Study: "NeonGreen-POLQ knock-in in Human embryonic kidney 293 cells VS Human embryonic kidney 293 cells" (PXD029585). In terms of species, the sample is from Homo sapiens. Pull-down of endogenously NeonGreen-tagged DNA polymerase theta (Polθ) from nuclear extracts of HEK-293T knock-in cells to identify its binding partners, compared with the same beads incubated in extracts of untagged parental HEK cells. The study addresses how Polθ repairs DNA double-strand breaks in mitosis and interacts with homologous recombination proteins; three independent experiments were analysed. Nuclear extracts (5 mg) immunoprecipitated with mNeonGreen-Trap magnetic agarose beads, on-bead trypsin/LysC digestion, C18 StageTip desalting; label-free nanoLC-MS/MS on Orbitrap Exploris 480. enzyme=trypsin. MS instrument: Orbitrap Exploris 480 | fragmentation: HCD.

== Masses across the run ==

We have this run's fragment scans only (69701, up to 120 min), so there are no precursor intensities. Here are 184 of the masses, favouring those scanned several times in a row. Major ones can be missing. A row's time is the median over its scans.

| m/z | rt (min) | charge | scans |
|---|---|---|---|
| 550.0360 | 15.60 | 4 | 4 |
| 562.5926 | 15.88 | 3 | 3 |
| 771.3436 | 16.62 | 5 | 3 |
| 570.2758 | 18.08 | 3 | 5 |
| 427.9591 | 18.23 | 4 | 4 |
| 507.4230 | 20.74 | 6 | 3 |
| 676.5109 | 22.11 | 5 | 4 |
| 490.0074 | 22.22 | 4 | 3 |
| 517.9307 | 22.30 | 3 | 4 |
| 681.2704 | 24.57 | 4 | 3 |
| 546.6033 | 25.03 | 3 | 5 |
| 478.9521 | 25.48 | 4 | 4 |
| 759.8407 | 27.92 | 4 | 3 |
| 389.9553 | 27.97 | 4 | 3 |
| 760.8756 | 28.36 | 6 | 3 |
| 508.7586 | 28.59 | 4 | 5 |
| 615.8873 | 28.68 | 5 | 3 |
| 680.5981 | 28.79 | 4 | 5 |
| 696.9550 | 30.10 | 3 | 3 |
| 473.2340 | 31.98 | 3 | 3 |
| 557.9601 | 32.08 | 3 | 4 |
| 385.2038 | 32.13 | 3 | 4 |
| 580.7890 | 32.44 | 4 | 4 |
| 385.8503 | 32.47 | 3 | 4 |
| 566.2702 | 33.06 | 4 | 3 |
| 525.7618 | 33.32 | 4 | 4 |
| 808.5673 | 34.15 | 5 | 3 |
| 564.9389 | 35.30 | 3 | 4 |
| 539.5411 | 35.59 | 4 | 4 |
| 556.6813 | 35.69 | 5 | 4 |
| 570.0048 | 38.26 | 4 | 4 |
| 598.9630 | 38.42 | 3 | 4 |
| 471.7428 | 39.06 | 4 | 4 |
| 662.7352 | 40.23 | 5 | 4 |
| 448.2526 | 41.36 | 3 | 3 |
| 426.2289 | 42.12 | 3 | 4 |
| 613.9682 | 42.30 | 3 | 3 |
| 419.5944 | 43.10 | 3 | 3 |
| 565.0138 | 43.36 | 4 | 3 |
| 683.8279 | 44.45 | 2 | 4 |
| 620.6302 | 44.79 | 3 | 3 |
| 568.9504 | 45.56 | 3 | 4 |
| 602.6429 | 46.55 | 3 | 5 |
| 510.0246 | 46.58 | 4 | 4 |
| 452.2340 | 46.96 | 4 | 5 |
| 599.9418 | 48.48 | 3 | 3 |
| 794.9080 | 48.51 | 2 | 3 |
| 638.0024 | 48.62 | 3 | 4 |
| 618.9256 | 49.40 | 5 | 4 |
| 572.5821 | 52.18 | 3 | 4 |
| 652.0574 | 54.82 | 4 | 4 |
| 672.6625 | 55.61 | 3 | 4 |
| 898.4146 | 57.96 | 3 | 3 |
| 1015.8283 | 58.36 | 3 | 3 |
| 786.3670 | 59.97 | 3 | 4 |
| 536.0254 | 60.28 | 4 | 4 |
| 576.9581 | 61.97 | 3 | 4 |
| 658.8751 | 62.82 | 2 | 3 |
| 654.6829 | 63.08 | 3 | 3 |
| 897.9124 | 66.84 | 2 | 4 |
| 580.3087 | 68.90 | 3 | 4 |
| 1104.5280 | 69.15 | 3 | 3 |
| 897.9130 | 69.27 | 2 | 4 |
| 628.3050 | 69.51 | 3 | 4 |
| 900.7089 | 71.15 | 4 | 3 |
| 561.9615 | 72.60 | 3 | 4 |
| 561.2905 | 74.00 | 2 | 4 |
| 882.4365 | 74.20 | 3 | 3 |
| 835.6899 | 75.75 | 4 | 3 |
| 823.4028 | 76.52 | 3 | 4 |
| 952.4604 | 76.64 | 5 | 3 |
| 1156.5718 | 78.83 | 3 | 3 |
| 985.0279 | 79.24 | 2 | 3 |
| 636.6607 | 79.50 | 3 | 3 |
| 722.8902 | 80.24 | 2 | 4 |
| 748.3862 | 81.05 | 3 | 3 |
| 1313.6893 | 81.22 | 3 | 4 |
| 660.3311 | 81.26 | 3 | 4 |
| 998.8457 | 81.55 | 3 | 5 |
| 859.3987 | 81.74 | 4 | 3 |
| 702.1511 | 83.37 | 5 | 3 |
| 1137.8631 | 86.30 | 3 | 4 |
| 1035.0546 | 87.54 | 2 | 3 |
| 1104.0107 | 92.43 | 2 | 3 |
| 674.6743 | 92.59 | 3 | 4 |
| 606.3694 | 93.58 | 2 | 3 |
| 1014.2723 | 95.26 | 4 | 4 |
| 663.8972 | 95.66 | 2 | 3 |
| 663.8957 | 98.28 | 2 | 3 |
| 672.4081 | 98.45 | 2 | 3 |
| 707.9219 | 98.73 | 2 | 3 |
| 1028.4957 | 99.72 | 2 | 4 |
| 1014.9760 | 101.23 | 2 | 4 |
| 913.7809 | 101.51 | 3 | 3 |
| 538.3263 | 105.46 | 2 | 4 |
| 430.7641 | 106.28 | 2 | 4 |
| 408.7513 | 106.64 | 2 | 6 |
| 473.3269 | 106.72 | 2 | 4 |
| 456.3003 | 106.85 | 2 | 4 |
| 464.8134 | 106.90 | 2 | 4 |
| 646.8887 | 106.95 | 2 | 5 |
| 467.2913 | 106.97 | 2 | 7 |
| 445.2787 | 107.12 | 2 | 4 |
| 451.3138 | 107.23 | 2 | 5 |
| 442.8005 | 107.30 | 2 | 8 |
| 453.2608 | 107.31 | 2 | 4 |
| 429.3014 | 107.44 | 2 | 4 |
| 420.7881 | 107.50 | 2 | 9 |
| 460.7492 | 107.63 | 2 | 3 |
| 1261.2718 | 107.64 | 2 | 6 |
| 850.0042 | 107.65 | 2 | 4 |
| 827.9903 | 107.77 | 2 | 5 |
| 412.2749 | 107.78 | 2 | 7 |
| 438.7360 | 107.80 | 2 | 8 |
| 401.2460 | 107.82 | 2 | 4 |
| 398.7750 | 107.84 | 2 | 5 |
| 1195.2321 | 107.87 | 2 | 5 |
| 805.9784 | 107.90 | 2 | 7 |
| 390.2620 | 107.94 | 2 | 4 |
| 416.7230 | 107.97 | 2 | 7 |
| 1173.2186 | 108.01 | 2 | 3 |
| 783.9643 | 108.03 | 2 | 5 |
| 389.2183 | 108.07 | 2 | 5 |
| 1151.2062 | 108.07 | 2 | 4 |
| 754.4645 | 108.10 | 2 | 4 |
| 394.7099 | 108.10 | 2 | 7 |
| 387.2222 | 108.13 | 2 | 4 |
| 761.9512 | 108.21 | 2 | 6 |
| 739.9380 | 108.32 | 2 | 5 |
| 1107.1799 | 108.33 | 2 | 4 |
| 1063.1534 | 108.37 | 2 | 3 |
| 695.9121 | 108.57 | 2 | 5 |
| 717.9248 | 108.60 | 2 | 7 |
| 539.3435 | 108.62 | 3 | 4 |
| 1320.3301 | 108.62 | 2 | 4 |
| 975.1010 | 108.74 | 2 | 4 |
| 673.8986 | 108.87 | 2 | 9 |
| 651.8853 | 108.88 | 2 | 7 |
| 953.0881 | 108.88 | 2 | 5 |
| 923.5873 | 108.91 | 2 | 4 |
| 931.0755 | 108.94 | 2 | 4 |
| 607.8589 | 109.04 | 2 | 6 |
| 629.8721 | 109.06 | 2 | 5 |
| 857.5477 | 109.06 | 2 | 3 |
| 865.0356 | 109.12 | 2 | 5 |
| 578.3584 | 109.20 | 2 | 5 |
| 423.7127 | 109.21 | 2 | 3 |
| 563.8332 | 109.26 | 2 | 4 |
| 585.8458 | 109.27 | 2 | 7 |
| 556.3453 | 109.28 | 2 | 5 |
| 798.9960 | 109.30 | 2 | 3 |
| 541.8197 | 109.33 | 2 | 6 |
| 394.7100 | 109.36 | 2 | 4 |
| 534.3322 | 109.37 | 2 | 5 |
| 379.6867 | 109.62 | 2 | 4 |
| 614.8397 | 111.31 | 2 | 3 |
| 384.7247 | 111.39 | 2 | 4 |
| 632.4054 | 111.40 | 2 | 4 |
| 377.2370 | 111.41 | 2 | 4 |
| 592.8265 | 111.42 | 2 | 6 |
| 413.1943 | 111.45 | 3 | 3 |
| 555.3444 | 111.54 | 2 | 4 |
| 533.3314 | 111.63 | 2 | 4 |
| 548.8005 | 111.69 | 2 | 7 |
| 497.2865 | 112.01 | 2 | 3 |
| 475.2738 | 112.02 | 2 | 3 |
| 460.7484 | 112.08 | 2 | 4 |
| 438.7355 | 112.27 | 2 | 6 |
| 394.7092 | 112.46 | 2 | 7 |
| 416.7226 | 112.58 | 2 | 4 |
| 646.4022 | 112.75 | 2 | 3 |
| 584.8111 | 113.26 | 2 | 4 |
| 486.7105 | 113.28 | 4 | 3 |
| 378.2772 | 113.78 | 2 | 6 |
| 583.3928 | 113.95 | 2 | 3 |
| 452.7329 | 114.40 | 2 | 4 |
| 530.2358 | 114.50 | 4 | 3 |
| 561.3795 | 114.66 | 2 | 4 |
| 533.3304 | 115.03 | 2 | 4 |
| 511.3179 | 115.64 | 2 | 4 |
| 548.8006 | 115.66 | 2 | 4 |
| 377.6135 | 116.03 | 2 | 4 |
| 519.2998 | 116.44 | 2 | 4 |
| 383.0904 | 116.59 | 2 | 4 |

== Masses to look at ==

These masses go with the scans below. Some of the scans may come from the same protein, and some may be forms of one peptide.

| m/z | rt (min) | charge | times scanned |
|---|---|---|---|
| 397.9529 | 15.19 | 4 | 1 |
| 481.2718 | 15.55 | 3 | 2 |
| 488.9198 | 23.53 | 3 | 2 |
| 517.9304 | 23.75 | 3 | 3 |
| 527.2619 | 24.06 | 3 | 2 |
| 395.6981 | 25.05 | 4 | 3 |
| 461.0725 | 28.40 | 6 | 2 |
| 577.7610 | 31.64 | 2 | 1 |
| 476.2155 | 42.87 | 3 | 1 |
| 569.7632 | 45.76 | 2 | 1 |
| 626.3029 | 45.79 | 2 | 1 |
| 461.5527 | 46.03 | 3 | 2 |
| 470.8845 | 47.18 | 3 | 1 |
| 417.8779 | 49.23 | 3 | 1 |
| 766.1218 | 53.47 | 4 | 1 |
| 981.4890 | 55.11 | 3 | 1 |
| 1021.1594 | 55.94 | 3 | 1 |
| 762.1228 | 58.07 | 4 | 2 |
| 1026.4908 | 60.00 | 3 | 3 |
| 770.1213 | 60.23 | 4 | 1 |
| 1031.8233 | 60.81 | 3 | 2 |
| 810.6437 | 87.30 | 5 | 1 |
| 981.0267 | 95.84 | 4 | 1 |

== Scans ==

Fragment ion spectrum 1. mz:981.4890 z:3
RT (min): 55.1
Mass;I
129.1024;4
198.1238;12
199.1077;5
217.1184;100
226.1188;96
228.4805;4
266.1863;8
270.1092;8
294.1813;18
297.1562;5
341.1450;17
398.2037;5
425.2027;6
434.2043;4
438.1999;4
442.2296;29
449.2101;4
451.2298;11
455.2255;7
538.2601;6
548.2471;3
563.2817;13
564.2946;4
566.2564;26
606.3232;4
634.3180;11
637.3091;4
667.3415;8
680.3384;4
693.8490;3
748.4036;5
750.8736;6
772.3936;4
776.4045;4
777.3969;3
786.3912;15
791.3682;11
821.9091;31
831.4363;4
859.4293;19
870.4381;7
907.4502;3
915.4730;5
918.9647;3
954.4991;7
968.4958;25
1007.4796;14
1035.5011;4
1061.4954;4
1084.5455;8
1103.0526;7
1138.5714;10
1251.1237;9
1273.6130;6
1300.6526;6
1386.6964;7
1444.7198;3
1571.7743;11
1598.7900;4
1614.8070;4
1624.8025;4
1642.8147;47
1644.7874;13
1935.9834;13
Hits:
  TPAQLAGHMQTHLGGAAPPVPGDAPQPQPT - confident, 99%
Source protein: Isoform 2 of Myc-associated zinc finger protein (MAZ, P56270-2)
Fragment matches:
  217.1184 y2
  442.2296 y4
  667.3415 y6
  1007.4796 y10
  1300.6526 y13
  199.1077 b2
  398.2037 b4
  776.4045 b8
  907.4502 b9
  1035.5011 b10
  1273.6130 b12
  637.3091 b12++
  1386.6964 b13
  693.8490 b13++
  750.8736 b15++
  1571.7743 b16
  786.3912 b16++
  1642.8147 b17
  821.9091 b17++
  870.4381 b18++
  918.9647 b19++
  1935.9834 b20
  968.4958 b20++
  1103.0526 b23++
  1138.5714 b24++
  1251.1237 b26++
  425.2027 y4-NH3
  1624.8025 b17-H2O
  198.1238 int. PQ-CO
  226.1188 int. PQ
  270.1092 int. PGD
  294.1813 int. PPV
  297.1562 int. PAQ
  341.1450 int. PGDA
  438.1999 int. PGDAP
  451.2298 int. PQPQ
  563.2817 int. PPVPGD
  566.2564 int. PGDAPQ

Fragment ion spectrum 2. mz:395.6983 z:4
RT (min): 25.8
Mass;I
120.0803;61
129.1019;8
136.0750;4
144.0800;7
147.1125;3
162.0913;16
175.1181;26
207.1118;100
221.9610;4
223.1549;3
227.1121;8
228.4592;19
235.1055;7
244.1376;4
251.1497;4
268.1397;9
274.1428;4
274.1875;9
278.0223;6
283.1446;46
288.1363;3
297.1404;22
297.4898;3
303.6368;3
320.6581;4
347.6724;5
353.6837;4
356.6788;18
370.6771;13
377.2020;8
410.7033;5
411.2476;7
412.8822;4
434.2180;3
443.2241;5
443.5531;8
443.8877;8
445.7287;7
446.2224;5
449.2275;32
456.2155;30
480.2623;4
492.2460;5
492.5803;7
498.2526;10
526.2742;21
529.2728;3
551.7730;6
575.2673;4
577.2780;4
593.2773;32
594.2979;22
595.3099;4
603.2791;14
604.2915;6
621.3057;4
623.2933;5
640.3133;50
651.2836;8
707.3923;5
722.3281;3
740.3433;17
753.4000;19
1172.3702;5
Hits:
  SFSRPDHLNS(+27.99)HVR - probable, 90%
Source protein: Isoform 2 of Myc-associated zinc finger protein (MAZ, P56270-2) (or a close relative)
Fragment matches:
  175.1181 y1
  274.1875 y2
  411.2476 y3
  526.2742 y4
  640.3133 y5
  320.6581 y5++
  753.4000 y6
  377.2020 y6++
  445.7287 y7++
  297.4898 y7+++
  551.7730 y9++
  449.2275 y11+++
  498.2526 y12+++
  235.1055 b2
  623.2933 y5-NH3
  621.3057 y10-NH3++
  207.1118 a2
  223.1549 int. HL-CO
  244.1376 int. SR
  251.1497 int. HL
  456.2155 int. SRPD
  120.0803 Imm-F

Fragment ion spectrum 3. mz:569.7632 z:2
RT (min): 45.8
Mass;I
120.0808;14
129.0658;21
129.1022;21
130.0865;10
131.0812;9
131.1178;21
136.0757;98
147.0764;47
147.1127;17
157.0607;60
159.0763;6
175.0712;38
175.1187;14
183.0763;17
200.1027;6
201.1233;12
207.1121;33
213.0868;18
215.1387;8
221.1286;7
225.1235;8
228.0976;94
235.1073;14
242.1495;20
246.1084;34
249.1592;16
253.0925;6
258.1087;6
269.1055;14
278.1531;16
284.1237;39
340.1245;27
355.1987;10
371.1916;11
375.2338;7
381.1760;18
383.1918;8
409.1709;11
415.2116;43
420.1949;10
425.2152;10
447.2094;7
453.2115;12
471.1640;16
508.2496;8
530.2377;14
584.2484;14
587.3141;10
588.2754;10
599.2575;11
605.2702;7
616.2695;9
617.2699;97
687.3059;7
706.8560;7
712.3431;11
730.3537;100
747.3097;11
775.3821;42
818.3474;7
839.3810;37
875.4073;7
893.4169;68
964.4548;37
Hits:
  SSAYISDHMK - confident, 99%
Source protein: Isoform 2 of Myc-associated zinc finger protein (MAZ, P56270-2) (or a close relative)
Fragment matches:
  147.1127 y1
  278.1531 y2
  415.2116 y3
  530.2377 y4
  617.2699 y5
  730.3537 y6
  893.4169 y7
  447.2094 y7++
  964.4548 y8
  175.0712 b2
  246.1084 b3
  409.1709 b4
  129.1022 y1-H2O
  130.0865 y1-NH3
  599.2575 y5-H2O
  712.3431 y6-H2O
  875.4073 y7-H2O
  157.0607 b2-H2O
  228.0976 b3-H2O
  147.0764 a2
  381.1760 a4
  131.0812 int. SA-CO
  159.0763 int. SA
  201.1233 int. IS
  207.1121 int. AY-CO
  235.1073 int. AY
  253.0925 int. DH
  269.1055 int. HM
  340.1245 int. SDH
  453.2115 int. ISDH
  471.1640 int. SDHM
  136.0757 Imm-Y

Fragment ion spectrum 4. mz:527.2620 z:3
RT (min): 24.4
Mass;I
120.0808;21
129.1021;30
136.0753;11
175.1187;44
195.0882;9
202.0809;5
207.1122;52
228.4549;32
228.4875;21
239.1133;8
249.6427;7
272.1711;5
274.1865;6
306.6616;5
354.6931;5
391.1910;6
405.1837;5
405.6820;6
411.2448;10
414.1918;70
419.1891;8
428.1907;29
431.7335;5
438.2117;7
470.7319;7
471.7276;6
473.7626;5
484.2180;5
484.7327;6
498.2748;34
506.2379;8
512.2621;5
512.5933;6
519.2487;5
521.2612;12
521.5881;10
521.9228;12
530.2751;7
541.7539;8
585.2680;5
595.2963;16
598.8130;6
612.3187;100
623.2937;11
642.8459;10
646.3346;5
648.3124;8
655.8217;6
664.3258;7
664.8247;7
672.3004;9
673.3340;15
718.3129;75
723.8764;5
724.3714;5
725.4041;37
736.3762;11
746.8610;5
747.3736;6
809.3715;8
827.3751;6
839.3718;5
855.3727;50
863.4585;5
Same neutral mass as scan 2, in a different charge state. A modification may sit on another residue here, which would move the fragments between the two sites. Recurring here: scan 2's y1, y2 and y3.
Hits:
  SFS(+27.99)RPDHLNSHVR - probable, 85%
Source protein: Isoform 2 of Myc-associated zinc finger protein (MAZ, P56270-2) (or a close relative)
Fragment matches:
  175.1187 y1
  274.1865 y2
  411.2448 y3
  498.2748 y4
  249.6427 y4++
  612.3187 y5
  306.6616 y5++
  725.4041 y6
  431.7335 y7++
  673.3340 y11++
  746.8610 y12++
  506.2379 b4
  718.3129 b6
  855.3727 b7
  428.1907 b7++
  484.7327 b8++
  541.7539 b9++
  585.2680 b10++
  595.2963 y5-NH3
  354.6931 y6-NH3++
  664.3258 y11-H2O++
  664.8247 y11-NH3++
  419.1891 b7-H2O++
  207.1122 a2
  827.3751 a7
  521.2612 p-H2O+++
  521.5881 p-NH3+++
  202.0809 int. NS
  120.0808 Imm-F
  521.9228 p-NH3+++ M+1

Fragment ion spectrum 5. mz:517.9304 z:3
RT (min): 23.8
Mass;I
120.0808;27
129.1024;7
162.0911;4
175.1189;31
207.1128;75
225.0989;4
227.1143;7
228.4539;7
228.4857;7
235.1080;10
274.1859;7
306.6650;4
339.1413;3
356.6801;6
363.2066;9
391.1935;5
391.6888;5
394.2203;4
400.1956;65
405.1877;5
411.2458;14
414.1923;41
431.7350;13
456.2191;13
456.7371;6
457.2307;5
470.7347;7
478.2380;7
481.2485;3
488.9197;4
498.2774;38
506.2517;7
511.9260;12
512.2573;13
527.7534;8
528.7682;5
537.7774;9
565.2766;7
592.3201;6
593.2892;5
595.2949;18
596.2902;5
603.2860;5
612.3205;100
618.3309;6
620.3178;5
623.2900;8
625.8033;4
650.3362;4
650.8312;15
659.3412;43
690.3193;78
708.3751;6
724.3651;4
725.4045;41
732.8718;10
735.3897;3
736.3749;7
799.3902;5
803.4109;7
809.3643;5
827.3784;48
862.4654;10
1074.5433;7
Relative to scan 2, this peptide measures about 27.99 Da lighter. The peaks in common include that scan's b2, y1, y2 and y3. Shifted by that mass, divided by the ion's charge: that scan's y4 to 498.2774, y5 to 612.3205, y5++ to 306.6650, y6 to 725.4045, y6++ to 363.2066.
Hits:
  SFSRPDHLNSHVR - confident, 99%
Source protein: Isoform 2 of Myc-associated zinc finger protein (MAZ, P56270-2) (or a close relative)
Fragment matches:
  175.1189 y1
  274.1859 y2
  411.2458 y3
  498.2774 y4
  612.3205 y5
  306.6650 y5++
  725.4045 y6
  363.2066 y6++
  862.4654 y7
  431.7350 y7++
  1074.5433 y9
  537.7774 y9++
  659.3412 y11++
  732.8718 y12++
  488.9197 y12+++
  235.1080 b2
  478.2380 b4
  690.3193 b6
  827.3784 b7
  414.1923 b7++
  470.7347 b8++
  527.7534 b9++
  394.2203 y3-NH3
  481.2485 y4-NH3
  595.2949 y5-NH3
  708.3751 y6-NH3
  528.7682 y9-H2O++
  650.3362 y11-H2O++
  650.8312 y11-NH3++
  724.3651 y12-NH3++
  809.3643 b7-H2O
  405.1877 b7-H2O++
  207.1128 a2
  511.9260 p-H2O+++
  512.2573 p-NH3+++
  225.0989 int. SH
  339.1413 int. NSH
  456.2191 int. SRPD
  120.0808 Imm-F

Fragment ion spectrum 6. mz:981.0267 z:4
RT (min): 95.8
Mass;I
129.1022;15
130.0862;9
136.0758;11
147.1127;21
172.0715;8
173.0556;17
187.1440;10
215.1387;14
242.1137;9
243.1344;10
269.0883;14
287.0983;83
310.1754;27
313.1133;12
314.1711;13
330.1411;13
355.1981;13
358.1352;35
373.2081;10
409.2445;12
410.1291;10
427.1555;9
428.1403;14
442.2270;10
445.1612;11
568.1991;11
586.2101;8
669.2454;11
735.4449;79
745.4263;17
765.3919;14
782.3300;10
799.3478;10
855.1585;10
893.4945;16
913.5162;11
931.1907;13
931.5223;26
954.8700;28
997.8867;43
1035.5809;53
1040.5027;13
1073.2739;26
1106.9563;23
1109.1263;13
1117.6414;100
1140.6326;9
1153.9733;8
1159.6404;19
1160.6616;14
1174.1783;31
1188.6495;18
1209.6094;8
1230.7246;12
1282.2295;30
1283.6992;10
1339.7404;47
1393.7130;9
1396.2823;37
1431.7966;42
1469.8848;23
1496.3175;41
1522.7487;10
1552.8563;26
Hits:
  DGNASGTTLLEALDCILPPTRPTDKPLRLPLQDVYK - confident, 98%
Source protein: Elongation factor 1-alpha 1 (EEF1A1, P68104) (or a close relative)
Fragment matches:
  147.1127 y1
  310.1754 y2
  409.2445 y3
  1469.8848 y12
  735.4449 y12++
  1117.6414 y19++
  745.4263 y19+++
  1174.1783 y20++
  1230.7246 y21++
  1282.2295 y22++
  855.1585 y22+++
  1339.7404 y23++
  893.4945 y23+++
  1396.2823 y24++
  931.1907 y24+++
  1431.7966 y25++
  954.8700 y25+++
  1496.3175 y26++
  997.8867 y26+++
  1552.8563 y27++
  1035.5809 y27+++
  1073.2739 y28+++
  1106.9563 y29+++
  1140.6326 y30+++
  1159.6404 y31+++
  1188.6495 y32+++
  173.0556 b2
  287.0983 b3
  358.1352 b4
  129.1022 y1-H2O
  130.0862 y1-NH3
  1109.1263 y19-NH3++
  269.0883 b3-H2O
  427.1555 b5-H2O
  428.1403 b5-NH3
  586.2101 b7-NH3
  330.1411 a4
  172.0715 int. GN
  187.1440 int. TL-CO
  215.1387 int. TL
  243.1344 int. LE
  314.1711 int. LEA
  373.2081 int. GTTL
  442.2270 int. PTDK
  136.0758 Imm-Y
  931.5223 y24+++ M+1

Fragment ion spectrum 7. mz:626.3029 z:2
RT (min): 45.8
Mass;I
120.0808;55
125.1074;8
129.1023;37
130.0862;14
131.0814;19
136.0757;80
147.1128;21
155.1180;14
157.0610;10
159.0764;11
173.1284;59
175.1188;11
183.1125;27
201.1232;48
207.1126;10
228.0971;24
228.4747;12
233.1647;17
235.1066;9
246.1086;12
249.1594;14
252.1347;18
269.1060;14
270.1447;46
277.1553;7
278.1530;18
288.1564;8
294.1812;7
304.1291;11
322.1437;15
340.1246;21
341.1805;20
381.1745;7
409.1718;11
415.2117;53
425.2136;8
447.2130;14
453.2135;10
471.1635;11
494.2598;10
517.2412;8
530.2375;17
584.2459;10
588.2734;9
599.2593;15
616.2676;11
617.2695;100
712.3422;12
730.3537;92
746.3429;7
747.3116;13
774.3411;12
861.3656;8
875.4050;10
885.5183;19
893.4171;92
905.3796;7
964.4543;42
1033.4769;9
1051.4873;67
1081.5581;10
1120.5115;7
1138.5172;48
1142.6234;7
Relative to scan 3, the neutral mass is about 113.08 Da heavier. The peaks in common include scan 3's y2, y3, y4, y5, y6, y7, y7++ and y8. Moved by the same mass: scan 3's b2 to 288.1564 (b3 here).
Hits:
  LSSAYISDHMK - confident, 99%
Source protein: Isoform 2 of Myc-associated zinc finger protein (MAZ, P56270-2) (or a close relative)
Fragment matches:
  147.1128 y1
  278.1530 y2
  415.2117 y3
  530.2375 y4
  617.2695 y5
  730.3537 y6
  893.4171 y7
  447.2130 y7++
  964.4543 y8
  1051.4873 y9
  1138.5172 y10
  201.1232 b2
  288.1564 b3
  129.1023 y1-H2O
  130.0862 y1-NH3
  599.2593 y5-H2O
  712.3422 y6-H2O
  875.4050 y7-H2O
  1033.4769 y9-H2O
  517.2412 y9-H2O++
  1120.5115 y10-H2O
  183.1125 b2-H2O
  270.1447 b3-H2O
  341.1805 b4-H2O
  173.1284 a2
  131.0814 int. SA-CO
  159.0764 int. SA
  207.1126 int. AY-CO
  228.0971 int. SSA-H2O
  235.1066 int. AY
  246.1086 int. SSA
  249.1594 int. YI-CO
  269.1060 int. HM
  277.1553 int. YI
  340.1246 int. SDH
  409.1718 int. SSAY
  471.1635 int. SDHM
  136.0757 Imm-Y

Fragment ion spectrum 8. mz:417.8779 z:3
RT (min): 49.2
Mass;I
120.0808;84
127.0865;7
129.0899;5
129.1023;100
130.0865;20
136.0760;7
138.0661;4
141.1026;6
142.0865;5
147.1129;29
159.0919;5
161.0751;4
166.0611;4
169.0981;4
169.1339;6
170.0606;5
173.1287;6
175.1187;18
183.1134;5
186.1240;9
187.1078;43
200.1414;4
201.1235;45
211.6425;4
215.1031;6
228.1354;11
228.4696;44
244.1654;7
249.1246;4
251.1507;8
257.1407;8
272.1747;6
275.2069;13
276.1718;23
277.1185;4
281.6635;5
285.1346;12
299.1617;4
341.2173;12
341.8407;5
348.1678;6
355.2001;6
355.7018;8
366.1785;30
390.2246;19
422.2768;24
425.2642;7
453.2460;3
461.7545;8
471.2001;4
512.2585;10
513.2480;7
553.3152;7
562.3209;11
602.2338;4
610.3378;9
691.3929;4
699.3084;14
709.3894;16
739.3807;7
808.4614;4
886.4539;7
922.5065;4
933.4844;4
Hits:
  DLHFEGMFKK - confident, 99%
Source protein: ER membrane protein complex subunit 3 (EMC3, Q9P0I2)
Fragment matches:
  147.1129 y1
  275.2069 y2
  422.2768 y3
  211.6425 y3++
  553.3152 y4
  610.3378 y5
  739.3807 y6
  886.4539 y7
  512.2585 y8++
  341.8407 y8+++
  366.1785 b3
  513.2480 b4
  699.3084 b6
  129.1023 y1-H2O
  130.0865 y1-NH3
  348.1678 b3-H2O
  201.1235 a2
  471.2001 int. HFEG
  120.0808 Imm-F
Further peaks fit a co-eluting peptide: DVINVFHHLR (3+, m/z 417.23): y1 175.1187, b2 215.1031, y3 425.2642, y4 562.3209, y5 709.3894, y6 808.4614, y7 922.5065

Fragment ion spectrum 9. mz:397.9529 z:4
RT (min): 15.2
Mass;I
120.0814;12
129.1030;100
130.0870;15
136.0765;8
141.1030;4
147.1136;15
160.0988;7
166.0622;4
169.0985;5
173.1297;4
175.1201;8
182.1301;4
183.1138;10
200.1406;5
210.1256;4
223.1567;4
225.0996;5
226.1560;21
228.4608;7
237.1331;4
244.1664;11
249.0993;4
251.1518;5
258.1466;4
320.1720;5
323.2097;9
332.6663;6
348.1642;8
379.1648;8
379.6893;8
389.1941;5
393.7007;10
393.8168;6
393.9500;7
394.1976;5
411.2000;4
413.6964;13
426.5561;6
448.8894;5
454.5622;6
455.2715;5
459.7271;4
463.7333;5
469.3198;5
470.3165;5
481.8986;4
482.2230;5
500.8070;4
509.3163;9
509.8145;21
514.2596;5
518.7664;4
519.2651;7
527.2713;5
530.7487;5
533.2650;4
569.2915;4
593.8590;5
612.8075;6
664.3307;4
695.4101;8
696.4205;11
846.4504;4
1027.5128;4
Hits:
  QVHSTERPFKCEK - confident, 99%
Source protein: Isoform 2 of Myc-associated zinc finger protein (MAZ, P56270-2) (or a close relative)
Fragment matches:
  147.1136 y1
  379.1648 y3
  518.7664 y8++
  569.2915 y9++
  612.8075 y10++
  454.5622 y11+++
  129.1030 y1-H2O
  130.0870 y1-NH3
  258.1466 y2-H2O
  210.1256 b2-H2O
  348.1642 b3-NH3
  411.2000 b7-NH3++
  459.7271 b8-NH3++
  533.2650 b9-NH3++
  200.1406 a2
  393.7007 p-NH3++++
  120.0814 Imm-F
  393.9500 p-NH3++++ M+1
  394.1976 p-NH3++++ M+2

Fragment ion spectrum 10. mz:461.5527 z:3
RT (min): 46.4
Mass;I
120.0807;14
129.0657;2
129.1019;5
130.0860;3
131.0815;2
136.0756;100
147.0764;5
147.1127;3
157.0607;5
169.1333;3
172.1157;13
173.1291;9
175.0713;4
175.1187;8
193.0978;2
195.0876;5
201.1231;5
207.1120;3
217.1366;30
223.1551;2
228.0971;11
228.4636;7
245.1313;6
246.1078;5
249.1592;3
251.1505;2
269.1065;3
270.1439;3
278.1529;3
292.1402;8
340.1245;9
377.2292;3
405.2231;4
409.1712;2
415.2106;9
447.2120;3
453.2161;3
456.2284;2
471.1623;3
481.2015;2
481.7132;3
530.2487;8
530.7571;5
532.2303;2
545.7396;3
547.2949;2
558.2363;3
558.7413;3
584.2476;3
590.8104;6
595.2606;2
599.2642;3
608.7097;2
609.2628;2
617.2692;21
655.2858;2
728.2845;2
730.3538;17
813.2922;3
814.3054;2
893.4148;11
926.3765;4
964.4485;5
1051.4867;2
Compared with scan 7, this peptide measures about 131.05 Da heavier. Shared peaks include scan 7's y2, y3, y5, y6, y7, y7++, y8 and y9.
Hits:
  MLSSAYISDHMK - confident, 99%
Source protein: Isoform 2 of Myc-associated zinc finger protein (MAZ, P56270-2) (or a close relative)
Fragment matches:
  147.1127 y1
  278.1529 y2
  415.2106 y3
  617.2692 y5
  730.3538 y6
  893.4148 y7
  447.2120 y7++
  964.4485 y8
  1051.4867 y9
  245.1313 b2
  129.1019 y1-H2O
  130.0860 y1-NH3
  599.2642 y5-H2O
  217.1366 a2
  147.0764 int. SS-CO
  157.0607 int. SS-H2O
  173.1291 int. LS-CO
  175.0713 int. SS
  201.1231 int. LS
  228.0971 int. SSA-H2O
  246.1078 int. SSA
  269.1065 int. HM
  340.1245 int. SDH
  409.1712 int. SSAY
  471.1623 int. SDHM
  136.0756 Imm-Y

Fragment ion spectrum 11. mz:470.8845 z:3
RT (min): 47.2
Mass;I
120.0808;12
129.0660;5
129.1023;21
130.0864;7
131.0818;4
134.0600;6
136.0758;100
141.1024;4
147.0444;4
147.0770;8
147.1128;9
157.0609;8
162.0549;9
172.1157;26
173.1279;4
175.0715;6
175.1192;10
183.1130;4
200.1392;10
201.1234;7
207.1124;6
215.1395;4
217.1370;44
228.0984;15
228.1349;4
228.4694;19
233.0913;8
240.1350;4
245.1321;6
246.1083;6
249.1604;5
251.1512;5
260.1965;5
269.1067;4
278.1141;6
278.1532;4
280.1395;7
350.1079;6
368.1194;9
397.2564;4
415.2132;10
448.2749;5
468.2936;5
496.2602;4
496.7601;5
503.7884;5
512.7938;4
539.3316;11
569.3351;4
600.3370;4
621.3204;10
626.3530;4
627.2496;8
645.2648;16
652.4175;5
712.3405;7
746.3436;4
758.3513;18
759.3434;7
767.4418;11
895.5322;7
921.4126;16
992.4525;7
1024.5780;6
Compared with scan 10, the neutral mass is about 28.00 Da heavier. Recurring here: scan 10's b2, y1, y2 and y3. Moved by the same mass: that scan's y5 to 645.2648, y6 to 758.3513, y7 to 921.4126, y8 to 992.4525.
Hits:
  MLSSAYIS(+27.99)DHMK - probable, 90%
Source protein: Isoform 2 of Myc-associated zinc finger protein (MAZ, P56270-2) (or a close relative)
Fragment matches:
  147.1128 y1
  278.1532 y2
  415.2132 y3
  645.2648 y5
  758.3513 y6
  921.4126 y7
  992.4525 y8
  245.1321 b2
  129.1023 y1-H2O
  130.0864 y1-NH3
  627.2496 y5-H2O
  217.1370 a2
  228.0984 int. SSA-H2O
  246.1083 int. SSA
  350.1079 int. S(+27.99)DH-H2O
  368.1194 int. S(+27.99)DH
  136.0758 Imm-Y

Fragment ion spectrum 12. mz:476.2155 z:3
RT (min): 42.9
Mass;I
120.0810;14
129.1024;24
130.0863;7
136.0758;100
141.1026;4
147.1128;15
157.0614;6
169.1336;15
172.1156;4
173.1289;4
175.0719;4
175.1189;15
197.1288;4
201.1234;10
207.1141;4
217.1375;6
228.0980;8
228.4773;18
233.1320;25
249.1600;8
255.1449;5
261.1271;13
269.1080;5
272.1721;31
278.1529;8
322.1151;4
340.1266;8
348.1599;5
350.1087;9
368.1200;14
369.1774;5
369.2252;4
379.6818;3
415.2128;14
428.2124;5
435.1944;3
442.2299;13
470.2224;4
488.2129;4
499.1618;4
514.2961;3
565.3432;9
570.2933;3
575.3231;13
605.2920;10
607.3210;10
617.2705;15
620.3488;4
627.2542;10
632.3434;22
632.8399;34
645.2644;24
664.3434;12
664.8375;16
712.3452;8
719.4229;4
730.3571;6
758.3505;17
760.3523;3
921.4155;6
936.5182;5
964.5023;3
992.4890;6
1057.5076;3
Against scan 11, the neutral mass is about 15.99 Da heavier. Recurring here: scan 11's y1, y2, y3, y5, y6 and y7. Shifted by that mass: that scan's b2 to 261.1271.
Hits:
  M(+15.99)LSSAYIS(+27.99)DHMK - probable, 85%
Source protein: Isoform 2 of Myc-associated zinc finger protein (MAZ, P56270-2) (or a close relative)
Fragment matches:
  147.1128 y1
  278.1529 y2
  415.2128 y3
  645.2644 y5
  758.3505 y6
  379.6818 y6++
  921.4155 y7
  261.1271 b2
  348.1599 b3
  435.1944 b4
  129.1024 y1-H2O
  130.0863 y1-NH3
  627.2542 y5-H2O
  197.1288 b2-CH4SO
  442.2299 b5-CH4SO
  488.2129 b5-H2O
  605.2920 b6-CH4SO
  233.1320 a2
  350.1087 int. S(+27.99)DH-H2O
  368.1200 int. S(+27.99)DH
  499.1618 int. S(+27.99)DHM
  136.0758 Imm-Y

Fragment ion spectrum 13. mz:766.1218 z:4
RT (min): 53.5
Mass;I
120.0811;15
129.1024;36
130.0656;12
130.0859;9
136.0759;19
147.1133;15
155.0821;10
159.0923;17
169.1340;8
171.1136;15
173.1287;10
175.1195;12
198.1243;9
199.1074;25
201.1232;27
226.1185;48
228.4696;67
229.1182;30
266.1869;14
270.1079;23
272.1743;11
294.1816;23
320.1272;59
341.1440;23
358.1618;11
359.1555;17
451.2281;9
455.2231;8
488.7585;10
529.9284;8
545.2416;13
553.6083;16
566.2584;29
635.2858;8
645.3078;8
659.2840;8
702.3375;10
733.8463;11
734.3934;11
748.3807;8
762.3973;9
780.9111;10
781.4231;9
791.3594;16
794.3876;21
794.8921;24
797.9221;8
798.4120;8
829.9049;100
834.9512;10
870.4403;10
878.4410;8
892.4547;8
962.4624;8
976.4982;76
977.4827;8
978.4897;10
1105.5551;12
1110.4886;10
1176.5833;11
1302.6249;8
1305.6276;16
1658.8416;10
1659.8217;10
Hits:
  TPAQLAGHM(+15.99)QTHLGGAAPPVPGDAPQPQPTC - probable, 90%
Source protein: Isoform 2 of Myc-associated zinc finger protein (MAZ, P56270-2)
Fragment matches:
  320.1272 y3
  545.2416 y5
  1110.4886 y11
  199.1074 b2
  645.3078 b12++
  794.3876 b16++
  529.9284 b16+++
  829.9049 b17++
  553.6083 b17+++
  878.4410 b18++
  976.4982 b20++
  171.1136 a2
  270.1079 int. PGD
  294.1816 int. PPV
  341.1440 int. PGDA
  451.2281 int. PQPQ
  566.2584 int. PGDAPQ
  794.8921 b16++ M+1

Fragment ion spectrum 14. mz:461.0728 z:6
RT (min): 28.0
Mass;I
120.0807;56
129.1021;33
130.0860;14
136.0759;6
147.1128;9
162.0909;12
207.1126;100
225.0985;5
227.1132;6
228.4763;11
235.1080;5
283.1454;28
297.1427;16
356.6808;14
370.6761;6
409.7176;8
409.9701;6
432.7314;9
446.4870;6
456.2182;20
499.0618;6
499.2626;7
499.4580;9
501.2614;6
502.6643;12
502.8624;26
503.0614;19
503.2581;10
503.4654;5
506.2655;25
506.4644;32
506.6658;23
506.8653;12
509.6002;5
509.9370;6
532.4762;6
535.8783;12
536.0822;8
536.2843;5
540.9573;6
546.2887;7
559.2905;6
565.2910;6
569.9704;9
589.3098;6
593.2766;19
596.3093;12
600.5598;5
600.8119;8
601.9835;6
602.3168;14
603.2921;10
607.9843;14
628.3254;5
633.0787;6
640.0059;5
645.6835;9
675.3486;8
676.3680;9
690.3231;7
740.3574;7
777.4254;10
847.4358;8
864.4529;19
Hits:
  SFSRPDHLNSHVRQVHSTERPFK - confident, 99%
Source protein: Isoform 2 of Myc-associated zinc finger protein (MAZ, P56270-2) (or a close relative)
Fragment matches:
  147.1128 y1
  676.3680 y5
  777.4254 y6
  864.4529 y7
  432.7314 y7++
  501.2614 y8++
  540.9573 y13+++
  569.9704 y14+++
  607.9843 y15+++
  645.6835 y16+++
  235.1080 b2
  690.3231 b6
  129.1021 y1-H2O
  130.0860 y1-NH3
  847.4358 y7-NH3
  207.1126 a2
  456.2182 int. SRPD
  120.0807 Imm-F

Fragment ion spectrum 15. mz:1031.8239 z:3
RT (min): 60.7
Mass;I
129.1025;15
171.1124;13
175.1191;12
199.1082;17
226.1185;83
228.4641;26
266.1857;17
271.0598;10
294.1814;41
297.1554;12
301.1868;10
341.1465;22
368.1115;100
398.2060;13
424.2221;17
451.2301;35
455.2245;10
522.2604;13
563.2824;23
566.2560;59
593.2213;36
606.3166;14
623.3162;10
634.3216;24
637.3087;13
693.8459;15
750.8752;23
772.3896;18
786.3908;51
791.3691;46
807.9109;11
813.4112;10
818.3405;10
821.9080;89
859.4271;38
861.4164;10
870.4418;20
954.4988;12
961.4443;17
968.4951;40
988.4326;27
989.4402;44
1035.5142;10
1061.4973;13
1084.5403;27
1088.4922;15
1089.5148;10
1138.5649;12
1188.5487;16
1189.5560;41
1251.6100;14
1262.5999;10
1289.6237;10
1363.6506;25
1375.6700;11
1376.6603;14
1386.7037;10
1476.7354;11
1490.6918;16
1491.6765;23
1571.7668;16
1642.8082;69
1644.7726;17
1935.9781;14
Hits:
  TPAQLAGHMQTHLGGAAPPVPGDAPQPQPTC(+47.98) - possible, 40%
Source protein: Isoform 2 of Myc-associated zinc finger protein (MAZ, P56270-2), if the peptide is right
Fragment matches:
  271.0598 y2
  368.1115 y3
  593.2213 y5
  818.3405 y7
  199.1082 b2
  398.2060 b4
  1035.5142 b10
  637.3087 b12++
  1386.7037 b13
  693.8459 b13++
  750.8752 b15++
  1571.7668 b16
  786.3908 b16++
  1642.8082 b17
  821.9080 b17++
  870.4418 b18++
  1935.9781 b20
  968.4951 b20++
  1138.5649 b24++
  1363.6506 b28++
  813.4112 b17-NH3++
  861.4164 b18-H2O++
  171.1124 a2
  226.1185 int. PQ
  294.1814 int. PPV
  297.1554 int. PAQ
  341.1465 int. PGDA
  424.2221 int. PQPT
  451.2301 int. PQPQ
  563.2824 int. PPVPGD
  566.2560 int. PGDAPQ

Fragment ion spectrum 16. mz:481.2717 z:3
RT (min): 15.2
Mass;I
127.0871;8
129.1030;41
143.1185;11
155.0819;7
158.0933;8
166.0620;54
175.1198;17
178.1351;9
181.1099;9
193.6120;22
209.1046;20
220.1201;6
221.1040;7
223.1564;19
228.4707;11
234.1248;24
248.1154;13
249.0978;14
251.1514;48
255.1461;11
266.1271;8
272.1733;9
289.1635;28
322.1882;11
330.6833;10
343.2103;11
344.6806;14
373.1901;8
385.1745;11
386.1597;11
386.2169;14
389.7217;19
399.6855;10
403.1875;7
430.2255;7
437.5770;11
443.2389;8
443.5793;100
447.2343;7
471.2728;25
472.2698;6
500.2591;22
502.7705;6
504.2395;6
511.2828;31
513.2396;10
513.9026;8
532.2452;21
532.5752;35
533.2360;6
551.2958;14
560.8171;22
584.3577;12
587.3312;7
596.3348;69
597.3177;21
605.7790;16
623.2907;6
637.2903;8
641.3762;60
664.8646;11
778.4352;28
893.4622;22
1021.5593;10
Hits:
  IHAVKDHGLQAPR - confident, 99%
Source protein: Isoform 2 of Myc-associated zinc finger protein (MAZ, P56270-2)
Fragment matches:
  175.1198 y1
  272.1733 y2
  343.2103 y3
  471.2728 y4
  584.3577 y5
  641.3762 y6
  778.4352 y7
  389.7217 y7++
  893.4622 y8
  447.2343 y8++
  1021.5593 y9
  511.2828 y9++
  560.8171 y10++
  596.3348 y11++
  664.8646 y12++
  443.5793 y12+++
  251.1514 b2
  322.1882 b3
  158.0933 y1-NH3
  255.1461 y2-NH3
  502.7705 y9-NH3++
  587.3312 y11-H2O++
  223.1564 a2
  181.1099 int. HA-CO
  209.1046 int. HA

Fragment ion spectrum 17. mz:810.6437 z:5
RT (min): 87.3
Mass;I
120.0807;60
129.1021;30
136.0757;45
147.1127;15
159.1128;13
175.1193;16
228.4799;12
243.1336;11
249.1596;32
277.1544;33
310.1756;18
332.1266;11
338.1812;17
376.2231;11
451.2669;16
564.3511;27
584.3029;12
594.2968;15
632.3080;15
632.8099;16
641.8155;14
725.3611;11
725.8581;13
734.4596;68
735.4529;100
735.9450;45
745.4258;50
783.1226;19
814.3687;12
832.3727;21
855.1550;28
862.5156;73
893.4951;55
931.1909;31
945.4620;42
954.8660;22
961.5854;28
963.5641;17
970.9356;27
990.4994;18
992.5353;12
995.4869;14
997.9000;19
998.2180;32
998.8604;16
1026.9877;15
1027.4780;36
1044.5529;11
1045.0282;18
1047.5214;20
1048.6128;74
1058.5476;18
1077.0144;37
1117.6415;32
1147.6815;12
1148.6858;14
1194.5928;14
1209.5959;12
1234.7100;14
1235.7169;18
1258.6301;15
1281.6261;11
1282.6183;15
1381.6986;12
Compared with scan 6, the neutral mass is about 128.10 Da heavier. Recurring here: that scan's y2, y12++, y19++, y19+++, y22+++, y23+++, y24+++ and y25+++.
Hits:
  KDGNASGTTLLEALDCILPPTRPTDKPLRLPLQDVYK - probable, 90%
Source protein: Elongation factor 1-alpha 1 (EEF1A1, P68104) (or a close relative)
Fragment matches:
  147.1127 y1
  310.1756 y2
  735.4529 y12++
  1117.6415 y19++
  745.4258 y19+++
  783.1226 y20+++
  855.1550 y22+++
  893.4951 y23+++
  931.1909 y24+++
  954.8660 y25+++
  832.3727 b9
  945.4620 b10
  1058.5476 b11
  594.2968 b12++
  1258.6301 b13
  129.1021 y1-H2O
  814.3687 b9-H2O
  1047.5214 b21-NH3++
  332.1266 int. LDC
  136.0757 Imm-Y
Further peaks fit a co-eluting peptide: SDGIRGLYQGFSVSVQGIIIYR (3+, m/z 810.11): y1 175.1193, y2 338.1812, y3 451.2669, y4 564.3511, y6 734.4596, y7 862.5156, y8 961.5854, b9 990.4994, y9 1048.6128, y10 1147.6815, b11 1194.5928, y11 1234.7100, b12 1281.6261

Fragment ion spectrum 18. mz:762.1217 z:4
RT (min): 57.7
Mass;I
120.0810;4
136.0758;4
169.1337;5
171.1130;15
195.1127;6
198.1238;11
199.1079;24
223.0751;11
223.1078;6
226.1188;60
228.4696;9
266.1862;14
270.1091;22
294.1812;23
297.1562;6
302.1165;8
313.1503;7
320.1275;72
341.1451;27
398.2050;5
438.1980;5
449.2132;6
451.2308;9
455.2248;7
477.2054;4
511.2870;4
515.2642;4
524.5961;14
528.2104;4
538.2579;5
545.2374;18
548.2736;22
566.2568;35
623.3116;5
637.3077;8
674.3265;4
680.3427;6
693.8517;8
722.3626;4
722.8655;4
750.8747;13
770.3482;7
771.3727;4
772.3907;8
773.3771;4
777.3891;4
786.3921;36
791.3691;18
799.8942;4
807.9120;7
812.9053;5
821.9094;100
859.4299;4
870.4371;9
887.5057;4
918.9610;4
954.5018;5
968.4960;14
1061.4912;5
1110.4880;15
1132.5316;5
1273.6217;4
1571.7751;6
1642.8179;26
Against scan 13, this peptide measures about 16.00 Da lighter. Recurring here: scan 13's b2, y3, y5 and y11. Moved by the same mass, divided by the ion's charge: scan 13's b12++ to 637.3077, b16++ to 786.3921, b16+++ to 524.5961, b17++ to 821.9094, b17+++ to 548.2736.
Hits:
  TPAQLAGHMQTHLGGAAPPVPGDAPQPQPTC - confident, 99%
Source protein: Isoform 2 of Myc-associated zinc finger protein (MAZ, P56270-2)
Fragment matches:
  223.0751 y2
  320.1275 y3
  545.2374 y5
  770.3482 y7
  1110.4880 y11
  199.1079 b2
  398.2050 b4
  511.2870 b5
  1273.6217 b12
  637.3077 b12++
  693.8517 b13++
  722.3626 b14++
  750.8747 b15++
  1571.7751 b16
  786.3921 b16++
  524.5961 b16+++
  1642.8179 b17
  821.9094 b17++
  548.2736 b17+++
  870.4371 b18++
  918.9610 b19++
  968.4960 b20++
  302.1165 y3-H2O
  528.2104 y5-NH3
  777.3891 b16-H2O++
  812.9053 b17-H2O++
  171.1130 a2
  195.1127 int. PP
  198.1238 int. PQ-CO
  226.1188 int. PQ
  270.1091 int. PGD
  294.1812 int. PPV
  297.1562 int. PAQ
  341.1451 int. PGDA
  438.1980 int. PGDAP
  451.2308 int. PQPQ
  566.2568 int. PGDAPQ
  722.8655 b14++ M+1

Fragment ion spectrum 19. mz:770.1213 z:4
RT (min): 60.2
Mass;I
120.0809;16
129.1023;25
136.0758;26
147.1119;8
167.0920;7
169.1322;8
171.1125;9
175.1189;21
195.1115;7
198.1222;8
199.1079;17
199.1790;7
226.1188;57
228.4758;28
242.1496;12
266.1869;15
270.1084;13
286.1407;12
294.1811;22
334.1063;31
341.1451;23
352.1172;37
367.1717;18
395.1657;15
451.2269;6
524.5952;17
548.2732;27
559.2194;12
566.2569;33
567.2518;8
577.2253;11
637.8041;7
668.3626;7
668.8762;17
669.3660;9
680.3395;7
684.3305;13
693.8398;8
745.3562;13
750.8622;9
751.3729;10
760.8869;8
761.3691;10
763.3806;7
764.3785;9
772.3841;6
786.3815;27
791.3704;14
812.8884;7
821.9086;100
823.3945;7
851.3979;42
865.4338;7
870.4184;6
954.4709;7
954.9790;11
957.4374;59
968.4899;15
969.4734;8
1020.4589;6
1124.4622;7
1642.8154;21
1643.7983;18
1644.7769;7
Hits:
  TPAQLAGHMQTHLGGAAPPVPGDAPQPQPTC(+31.99) - possible, 40%
Source protein: Isoform 2 of Myc-associated zinc finger protein (MAZ, P56270-2), if the peptide is right
Fragment matches:
  352.1172 y3
  577.2253 y5
  199.1079 b2
  693.8398 b13++
  750.8622 b15++
  786.3815 b16++
  524.5952 b16+++
  1642.8154 b17
  821.9086 b17++
  548.2732 b17+++
  968.4899 b20++
  334.1063 y3-H2O
  559.2194 y5-H2O
  1124.4622 y11-H2O
  812.8884 b17-H2O++
  171.1125 a2
  242.1496 a3
  270.1084 int. PGD
  294.1811 int. PPV
  341.1451 int. PGDA
  367.1717 int. QTH
  451.2269 int. PQPQ
  566.2569 int. PGDAPQ

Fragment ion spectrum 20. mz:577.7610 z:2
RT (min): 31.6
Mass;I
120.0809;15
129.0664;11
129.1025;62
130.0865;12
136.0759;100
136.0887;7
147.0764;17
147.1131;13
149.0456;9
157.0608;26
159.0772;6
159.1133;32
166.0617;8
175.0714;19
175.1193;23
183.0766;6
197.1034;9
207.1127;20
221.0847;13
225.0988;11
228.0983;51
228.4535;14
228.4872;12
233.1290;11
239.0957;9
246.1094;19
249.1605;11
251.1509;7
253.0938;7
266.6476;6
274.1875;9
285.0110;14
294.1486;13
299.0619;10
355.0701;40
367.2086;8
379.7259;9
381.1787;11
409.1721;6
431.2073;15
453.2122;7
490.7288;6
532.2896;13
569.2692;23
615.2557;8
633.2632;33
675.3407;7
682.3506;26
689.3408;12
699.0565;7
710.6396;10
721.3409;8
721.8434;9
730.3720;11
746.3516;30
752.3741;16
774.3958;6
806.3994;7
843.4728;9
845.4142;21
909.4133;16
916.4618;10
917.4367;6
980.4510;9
Relative to scan 3, this peptide measures about 16.00 Da heavier. Shared peaks include that scan's b2, b3, b4 and y1. Shifted by that mass: scan 3's y2 to 294.1486, y3 to 431.2073, y5 to 633.2632, y6 to 746.3516, y7 to 909.4133.
Hits:
  SSAYISDHM(+15.99)K - confident, 99%
Source protein: Isoform 2 of Myc-associated zinc finger protein (MAZ, P56270-2) (or a close relative)
Fragment matches:
  147.1131 y1
  294.1486 y2
  431.2073 y3
  633.2632 y5
  746.3516 y6
  909.4133 y7
  980.4510 y8
  490.7288 y8++
  175.0714 b2
  246.1094 b3
  409.1721 b4
  129.1025 y1-H2O
  130.0865 y1-NH3
  367.2086 y3-CH4SO
  569.2692 y5-CH4SO
  615.2557 y5-H2O
  682.3506 y6-CH4SO
  845.4142 y7-CH4SO
  157.0608 b2-H2O
  228.0983 b3-H2O
  147.0764 a2
  381.1787 a4
  453.2122 int. ISDH
  136.0759 Imm-Y

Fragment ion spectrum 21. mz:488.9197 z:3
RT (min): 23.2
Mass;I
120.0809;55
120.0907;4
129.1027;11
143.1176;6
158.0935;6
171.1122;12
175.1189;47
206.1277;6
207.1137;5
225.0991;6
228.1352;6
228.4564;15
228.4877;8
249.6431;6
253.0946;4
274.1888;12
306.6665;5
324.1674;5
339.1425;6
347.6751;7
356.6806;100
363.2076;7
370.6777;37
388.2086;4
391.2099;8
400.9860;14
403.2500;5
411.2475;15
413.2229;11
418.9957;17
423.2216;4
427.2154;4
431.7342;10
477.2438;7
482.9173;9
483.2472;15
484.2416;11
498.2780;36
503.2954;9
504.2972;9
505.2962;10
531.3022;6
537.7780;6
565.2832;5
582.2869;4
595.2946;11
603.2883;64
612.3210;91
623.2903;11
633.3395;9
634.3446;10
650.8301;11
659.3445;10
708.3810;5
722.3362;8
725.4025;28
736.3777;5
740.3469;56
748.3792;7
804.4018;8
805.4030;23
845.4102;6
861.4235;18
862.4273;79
Against scan 5, the neutral mass is about 87.03 Da lighter. The peaks in common include that scan's y4, y5, y5++, y6, y6++, y7++, y9++ and y11++. Moved by the same mass, divided by the ion's charge: that scan's b4 to 391.2099 (b3 here), b6 to 603.2883 (b5 here), b7 to 740.3469 (b6 here), b7++ to 370.6777 (b6++ here), b8++ to 427.2154 (b7++ here).
Hits:
  FSRPDHLNSHVR - confident, 99%
Source protein: Isoform 2 of Myc-associated zinc finger protein (MAZ, P56270-2) (or a close relative)
Fragment matches:
  175.1189 y1
  274.1888 y2
  411.2475 y3
  206.1277 y3++
  498.2780 y4
  249.6431 y4++
  612.3210 y5
  306.6665 y5++
  725.4025 y6
  363.2076 y6++
  431.7342 y7++
  537.7780 y9++
  659.3445 y11++
  391.2099 b3
  603.2883 b5
  740.3469 b6
  370.6777 b6++
  427.2154 b7++
  484.2416 b8++
  158.0935 y1-NH3
  595.2946 y5-NH3
  708.3810 y6-NH3
  423.2216 y7-NH3++
  650.8301 y11-NH3++
  722.3362 b6-H2O
  207.1137 a2
  482.9173 p-H2O+++
  483.2472 p-NH3+++
  225.0991 int. SH
  228.1352 int. LN
  253.0946 int. DH
  324.1674 int. SHV
  339.1425 int. NSH
  120.0809 Imm-F

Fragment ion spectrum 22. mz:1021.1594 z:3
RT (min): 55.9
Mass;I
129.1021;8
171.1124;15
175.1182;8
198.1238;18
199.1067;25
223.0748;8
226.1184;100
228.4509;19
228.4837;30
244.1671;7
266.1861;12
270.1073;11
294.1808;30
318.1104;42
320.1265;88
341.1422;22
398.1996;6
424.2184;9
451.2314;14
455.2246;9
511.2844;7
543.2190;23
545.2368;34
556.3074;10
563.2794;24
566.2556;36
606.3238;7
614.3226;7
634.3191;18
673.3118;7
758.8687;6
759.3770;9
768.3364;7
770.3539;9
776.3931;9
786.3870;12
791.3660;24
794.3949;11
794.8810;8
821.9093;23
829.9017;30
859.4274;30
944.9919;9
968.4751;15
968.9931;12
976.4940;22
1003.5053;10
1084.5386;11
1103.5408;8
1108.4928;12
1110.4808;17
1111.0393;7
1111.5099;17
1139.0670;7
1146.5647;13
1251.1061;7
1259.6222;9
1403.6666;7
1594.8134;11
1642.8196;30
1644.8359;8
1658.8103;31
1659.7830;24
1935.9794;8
The same neutral mass as scan 13, in a different charge state, but 2 min later. Shared peaks include that scan's b2, b16++, b17++, b20++, y3, y5 and y11.
Hits:
  TPAQLAGHM(+15.99)QTHLGGAAPPVPGDAPQPQPTC - probable, 90%
Source protein: Isoform 2 of Myc-associated zinc finger protein (MAZ, P56270-2)
Fragment matches:
  223.0748 y2
  320.1265 y3
  545.2368 y5
  770.3539 y7
  1110.4808 y11
  1403.6666 y14
  1659.7830 y18
  199.1067 b2
  398.1996 b4
  511.2844 b5
  776.3931 b8
  758.8687 b15++
  794.3949 b16++
  1658.8103 b17
  829.9017 b17++
  976.4940 b20++
  1111.0393 b23++
  1146.5647 b24++
  759.3770 b8-NH3
  1594.8134 b17-CH4SO
  171.1124 a2
  270.1073 int. PGD
  294.1808 int. PPV
  341.1422 int. PGDA
  424.2184 int. PQPT
  451.2314 int. PQPQ
  563.2794 int. PPVPGD
  566.2556 int. PGDAPQ

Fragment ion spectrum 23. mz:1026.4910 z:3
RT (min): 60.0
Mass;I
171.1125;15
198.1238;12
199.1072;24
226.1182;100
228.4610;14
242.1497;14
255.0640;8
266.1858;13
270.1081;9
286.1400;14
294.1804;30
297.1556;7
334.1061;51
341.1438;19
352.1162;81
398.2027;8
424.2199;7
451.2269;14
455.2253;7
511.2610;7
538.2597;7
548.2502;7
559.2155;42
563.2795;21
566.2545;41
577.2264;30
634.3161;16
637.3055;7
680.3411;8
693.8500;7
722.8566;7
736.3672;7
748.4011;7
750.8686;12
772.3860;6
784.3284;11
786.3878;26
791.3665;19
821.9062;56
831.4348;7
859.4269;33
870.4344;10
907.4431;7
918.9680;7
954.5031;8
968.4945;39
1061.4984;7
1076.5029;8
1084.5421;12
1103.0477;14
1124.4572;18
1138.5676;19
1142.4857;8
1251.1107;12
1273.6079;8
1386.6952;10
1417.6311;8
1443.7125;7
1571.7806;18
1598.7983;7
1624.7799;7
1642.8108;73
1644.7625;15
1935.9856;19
Against scan 18, the neutral mass is about 31.99 Da heavier. The peaks in common include scan 18's b15++, b16, b16++, b17, b17++, b18++, b19++ and b20++. Shifted by that mass: that scan's y2 to 255.0640, y3 to 352.1162, y5 to 577.2264, y11 to 1142.4857.
Hits:
  TPAQLAGHMQTHLGGAAPPVPGDAPQPQPTC(+31.99) - probable, 85%
Source protein: Isoform 2 of Myc-associated zinc finger protein (MAZ, P56270-2)
Fragment matches:
  255.0640 y2
  352.1162 y3
  577.2264 y5
  1142.4857 y11
  199.1072 b2
  398.2027 b4
  907.4431 b9
  1273.6079 b12
  637.3055 b12++
  1386.6952 b13
  693.8500 b13++
  1443.7125 b14
  750.8686 b15++
  1571.7806 b16
  786.3878 b16++
  1642.8108 b17
  821.9062 b17++
  870.4344 b18++
  918.9680 b19++
  1935.9856 b20
  968.4945 b20++
  1103.0477 b23++
  1138.5676 b24++
  1251.1107 b26++
  334.1061 y3-H2O
  559.2155 y5-H2O
  784.3284 y7-H2O
  1124.4572 y11-H2O
  1417.6311 y14-H2O
  1624.7799 b17-H2O
  171.1125 a2
  242.1497 a3
  198.1238 int. PQ-CO
  226.1182 int. PQ
  270.1081 int. PGD
  294.1804 int. PPV
  297.1556 int. PAQ
  341.1438 int. PGDA
  424.2199 int. PQPT
  451.2269 int. PQPQ
  563.2795 int. PPVPGD
  566.2545 int. PGDAPQ

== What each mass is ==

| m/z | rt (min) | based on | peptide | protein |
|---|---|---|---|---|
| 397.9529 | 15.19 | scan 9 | QVHSTERPFKCEK | MAZ (or a close relative) |
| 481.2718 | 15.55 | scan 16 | IHAVKDHGLQAPR | MAZ |
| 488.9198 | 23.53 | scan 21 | FSRPDHLNSHVR | MAZ (or a close relative) |
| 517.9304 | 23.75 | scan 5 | SFSRPDHLNSHVR | MAZ (or a close relative) |
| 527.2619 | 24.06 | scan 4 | SFS(+27.99)RPDHLNSHVR | MAZ (or a close relative) |
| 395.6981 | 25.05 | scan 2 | SFSRPDHLNS(+27.99)HVR | MAZ (or a close relative) |
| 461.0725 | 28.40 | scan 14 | SFSRPDHLNSHVRQVHSTERPFK | MAZ (or a close relative) |
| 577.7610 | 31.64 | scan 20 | SSAYISDHM(+15.99)K | MAZ (or a close relative) |
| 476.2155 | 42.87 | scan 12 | M(+15.99)LSSAYIS(+27.99)DHMK | MAZ (or a close relative) |
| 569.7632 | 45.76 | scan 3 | SSAYISDHMK | MAZ (or a close relative) |
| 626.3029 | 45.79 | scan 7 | LSSAYISDHMK | MAZ (or a close relative) |
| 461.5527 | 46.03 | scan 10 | MLSSAYISDHMK | MAZ (or a close relative) |
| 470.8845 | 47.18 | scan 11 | MLSSAYIS(+27.99)DHMK | MAZ (or a close relative) |
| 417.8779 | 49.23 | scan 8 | DLHFEGMFKK | EMC3 |
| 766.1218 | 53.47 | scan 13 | TPAQLAGHM(+15.99)QTHLGGAAPPVPGDAPQPQPTC | MAZ |
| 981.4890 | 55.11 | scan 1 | TPAQLAGHMQTHLGGAAPPVPGDAPQPQPT | MAZ |
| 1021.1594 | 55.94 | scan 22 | TPAQLAGHM(+15.99)QTHLGGAAPPVPGDAPQPQPTC | MAZ |
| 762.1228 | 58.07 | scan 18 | TPAQLAGHMQTHLGGAAPPVPGDAPQPQPTC | MAZ |
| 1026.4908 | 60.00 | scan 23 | TPAQLAGHMQTHLGGAAPPVPGDAPQPQPTC(+31.99) | MAZ |
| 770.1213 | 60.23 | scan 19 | TPAQLAGHMQTHLGGAAPPVPGDAPQPQPTC(+31.99) (only a guess) | MAZ, if the peptide is right |
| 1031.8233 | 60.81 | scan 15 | TPAQLAGHMQTHLGGAAPPVPGDAPQPQPTC(+47.98) (only a guess) | MAZ, if the peptide is right |
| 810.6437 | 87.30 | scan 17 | KDGNASGTTLLEALDCILPPTRPTDKPLRLPLQDVYK | EEF1A1 (or a close relative) |
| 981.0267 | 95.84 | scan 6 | DGNASGTTLLEALDCILPPTRPTDKPLRLPLQDVYK | EEF1A1 (or a close relative) |

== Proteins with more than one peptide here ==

- Scans 1, 2, 3, 4, 5, 7, 9, 10, 11, 12, 13, 14, 16, 18, 20, 21, 22 and 23: 10 peptides of Isoform 2 of Myc-associated zinc finger protein (MAZ, P56270-2). These scans cover residues 345-370, 400-411, 436-448 and 463-493 of its 493 residues. 7 of the peptides could also come from a close relative. Scans 15 and 19 may belong here too.
- Scans 6 and 17: 2 peptides of Elongation factor 1-alpha 1 (EEF1A1, P68104). These scans cover residues 219-255 of its 462 residues. Each could also come from a close relative.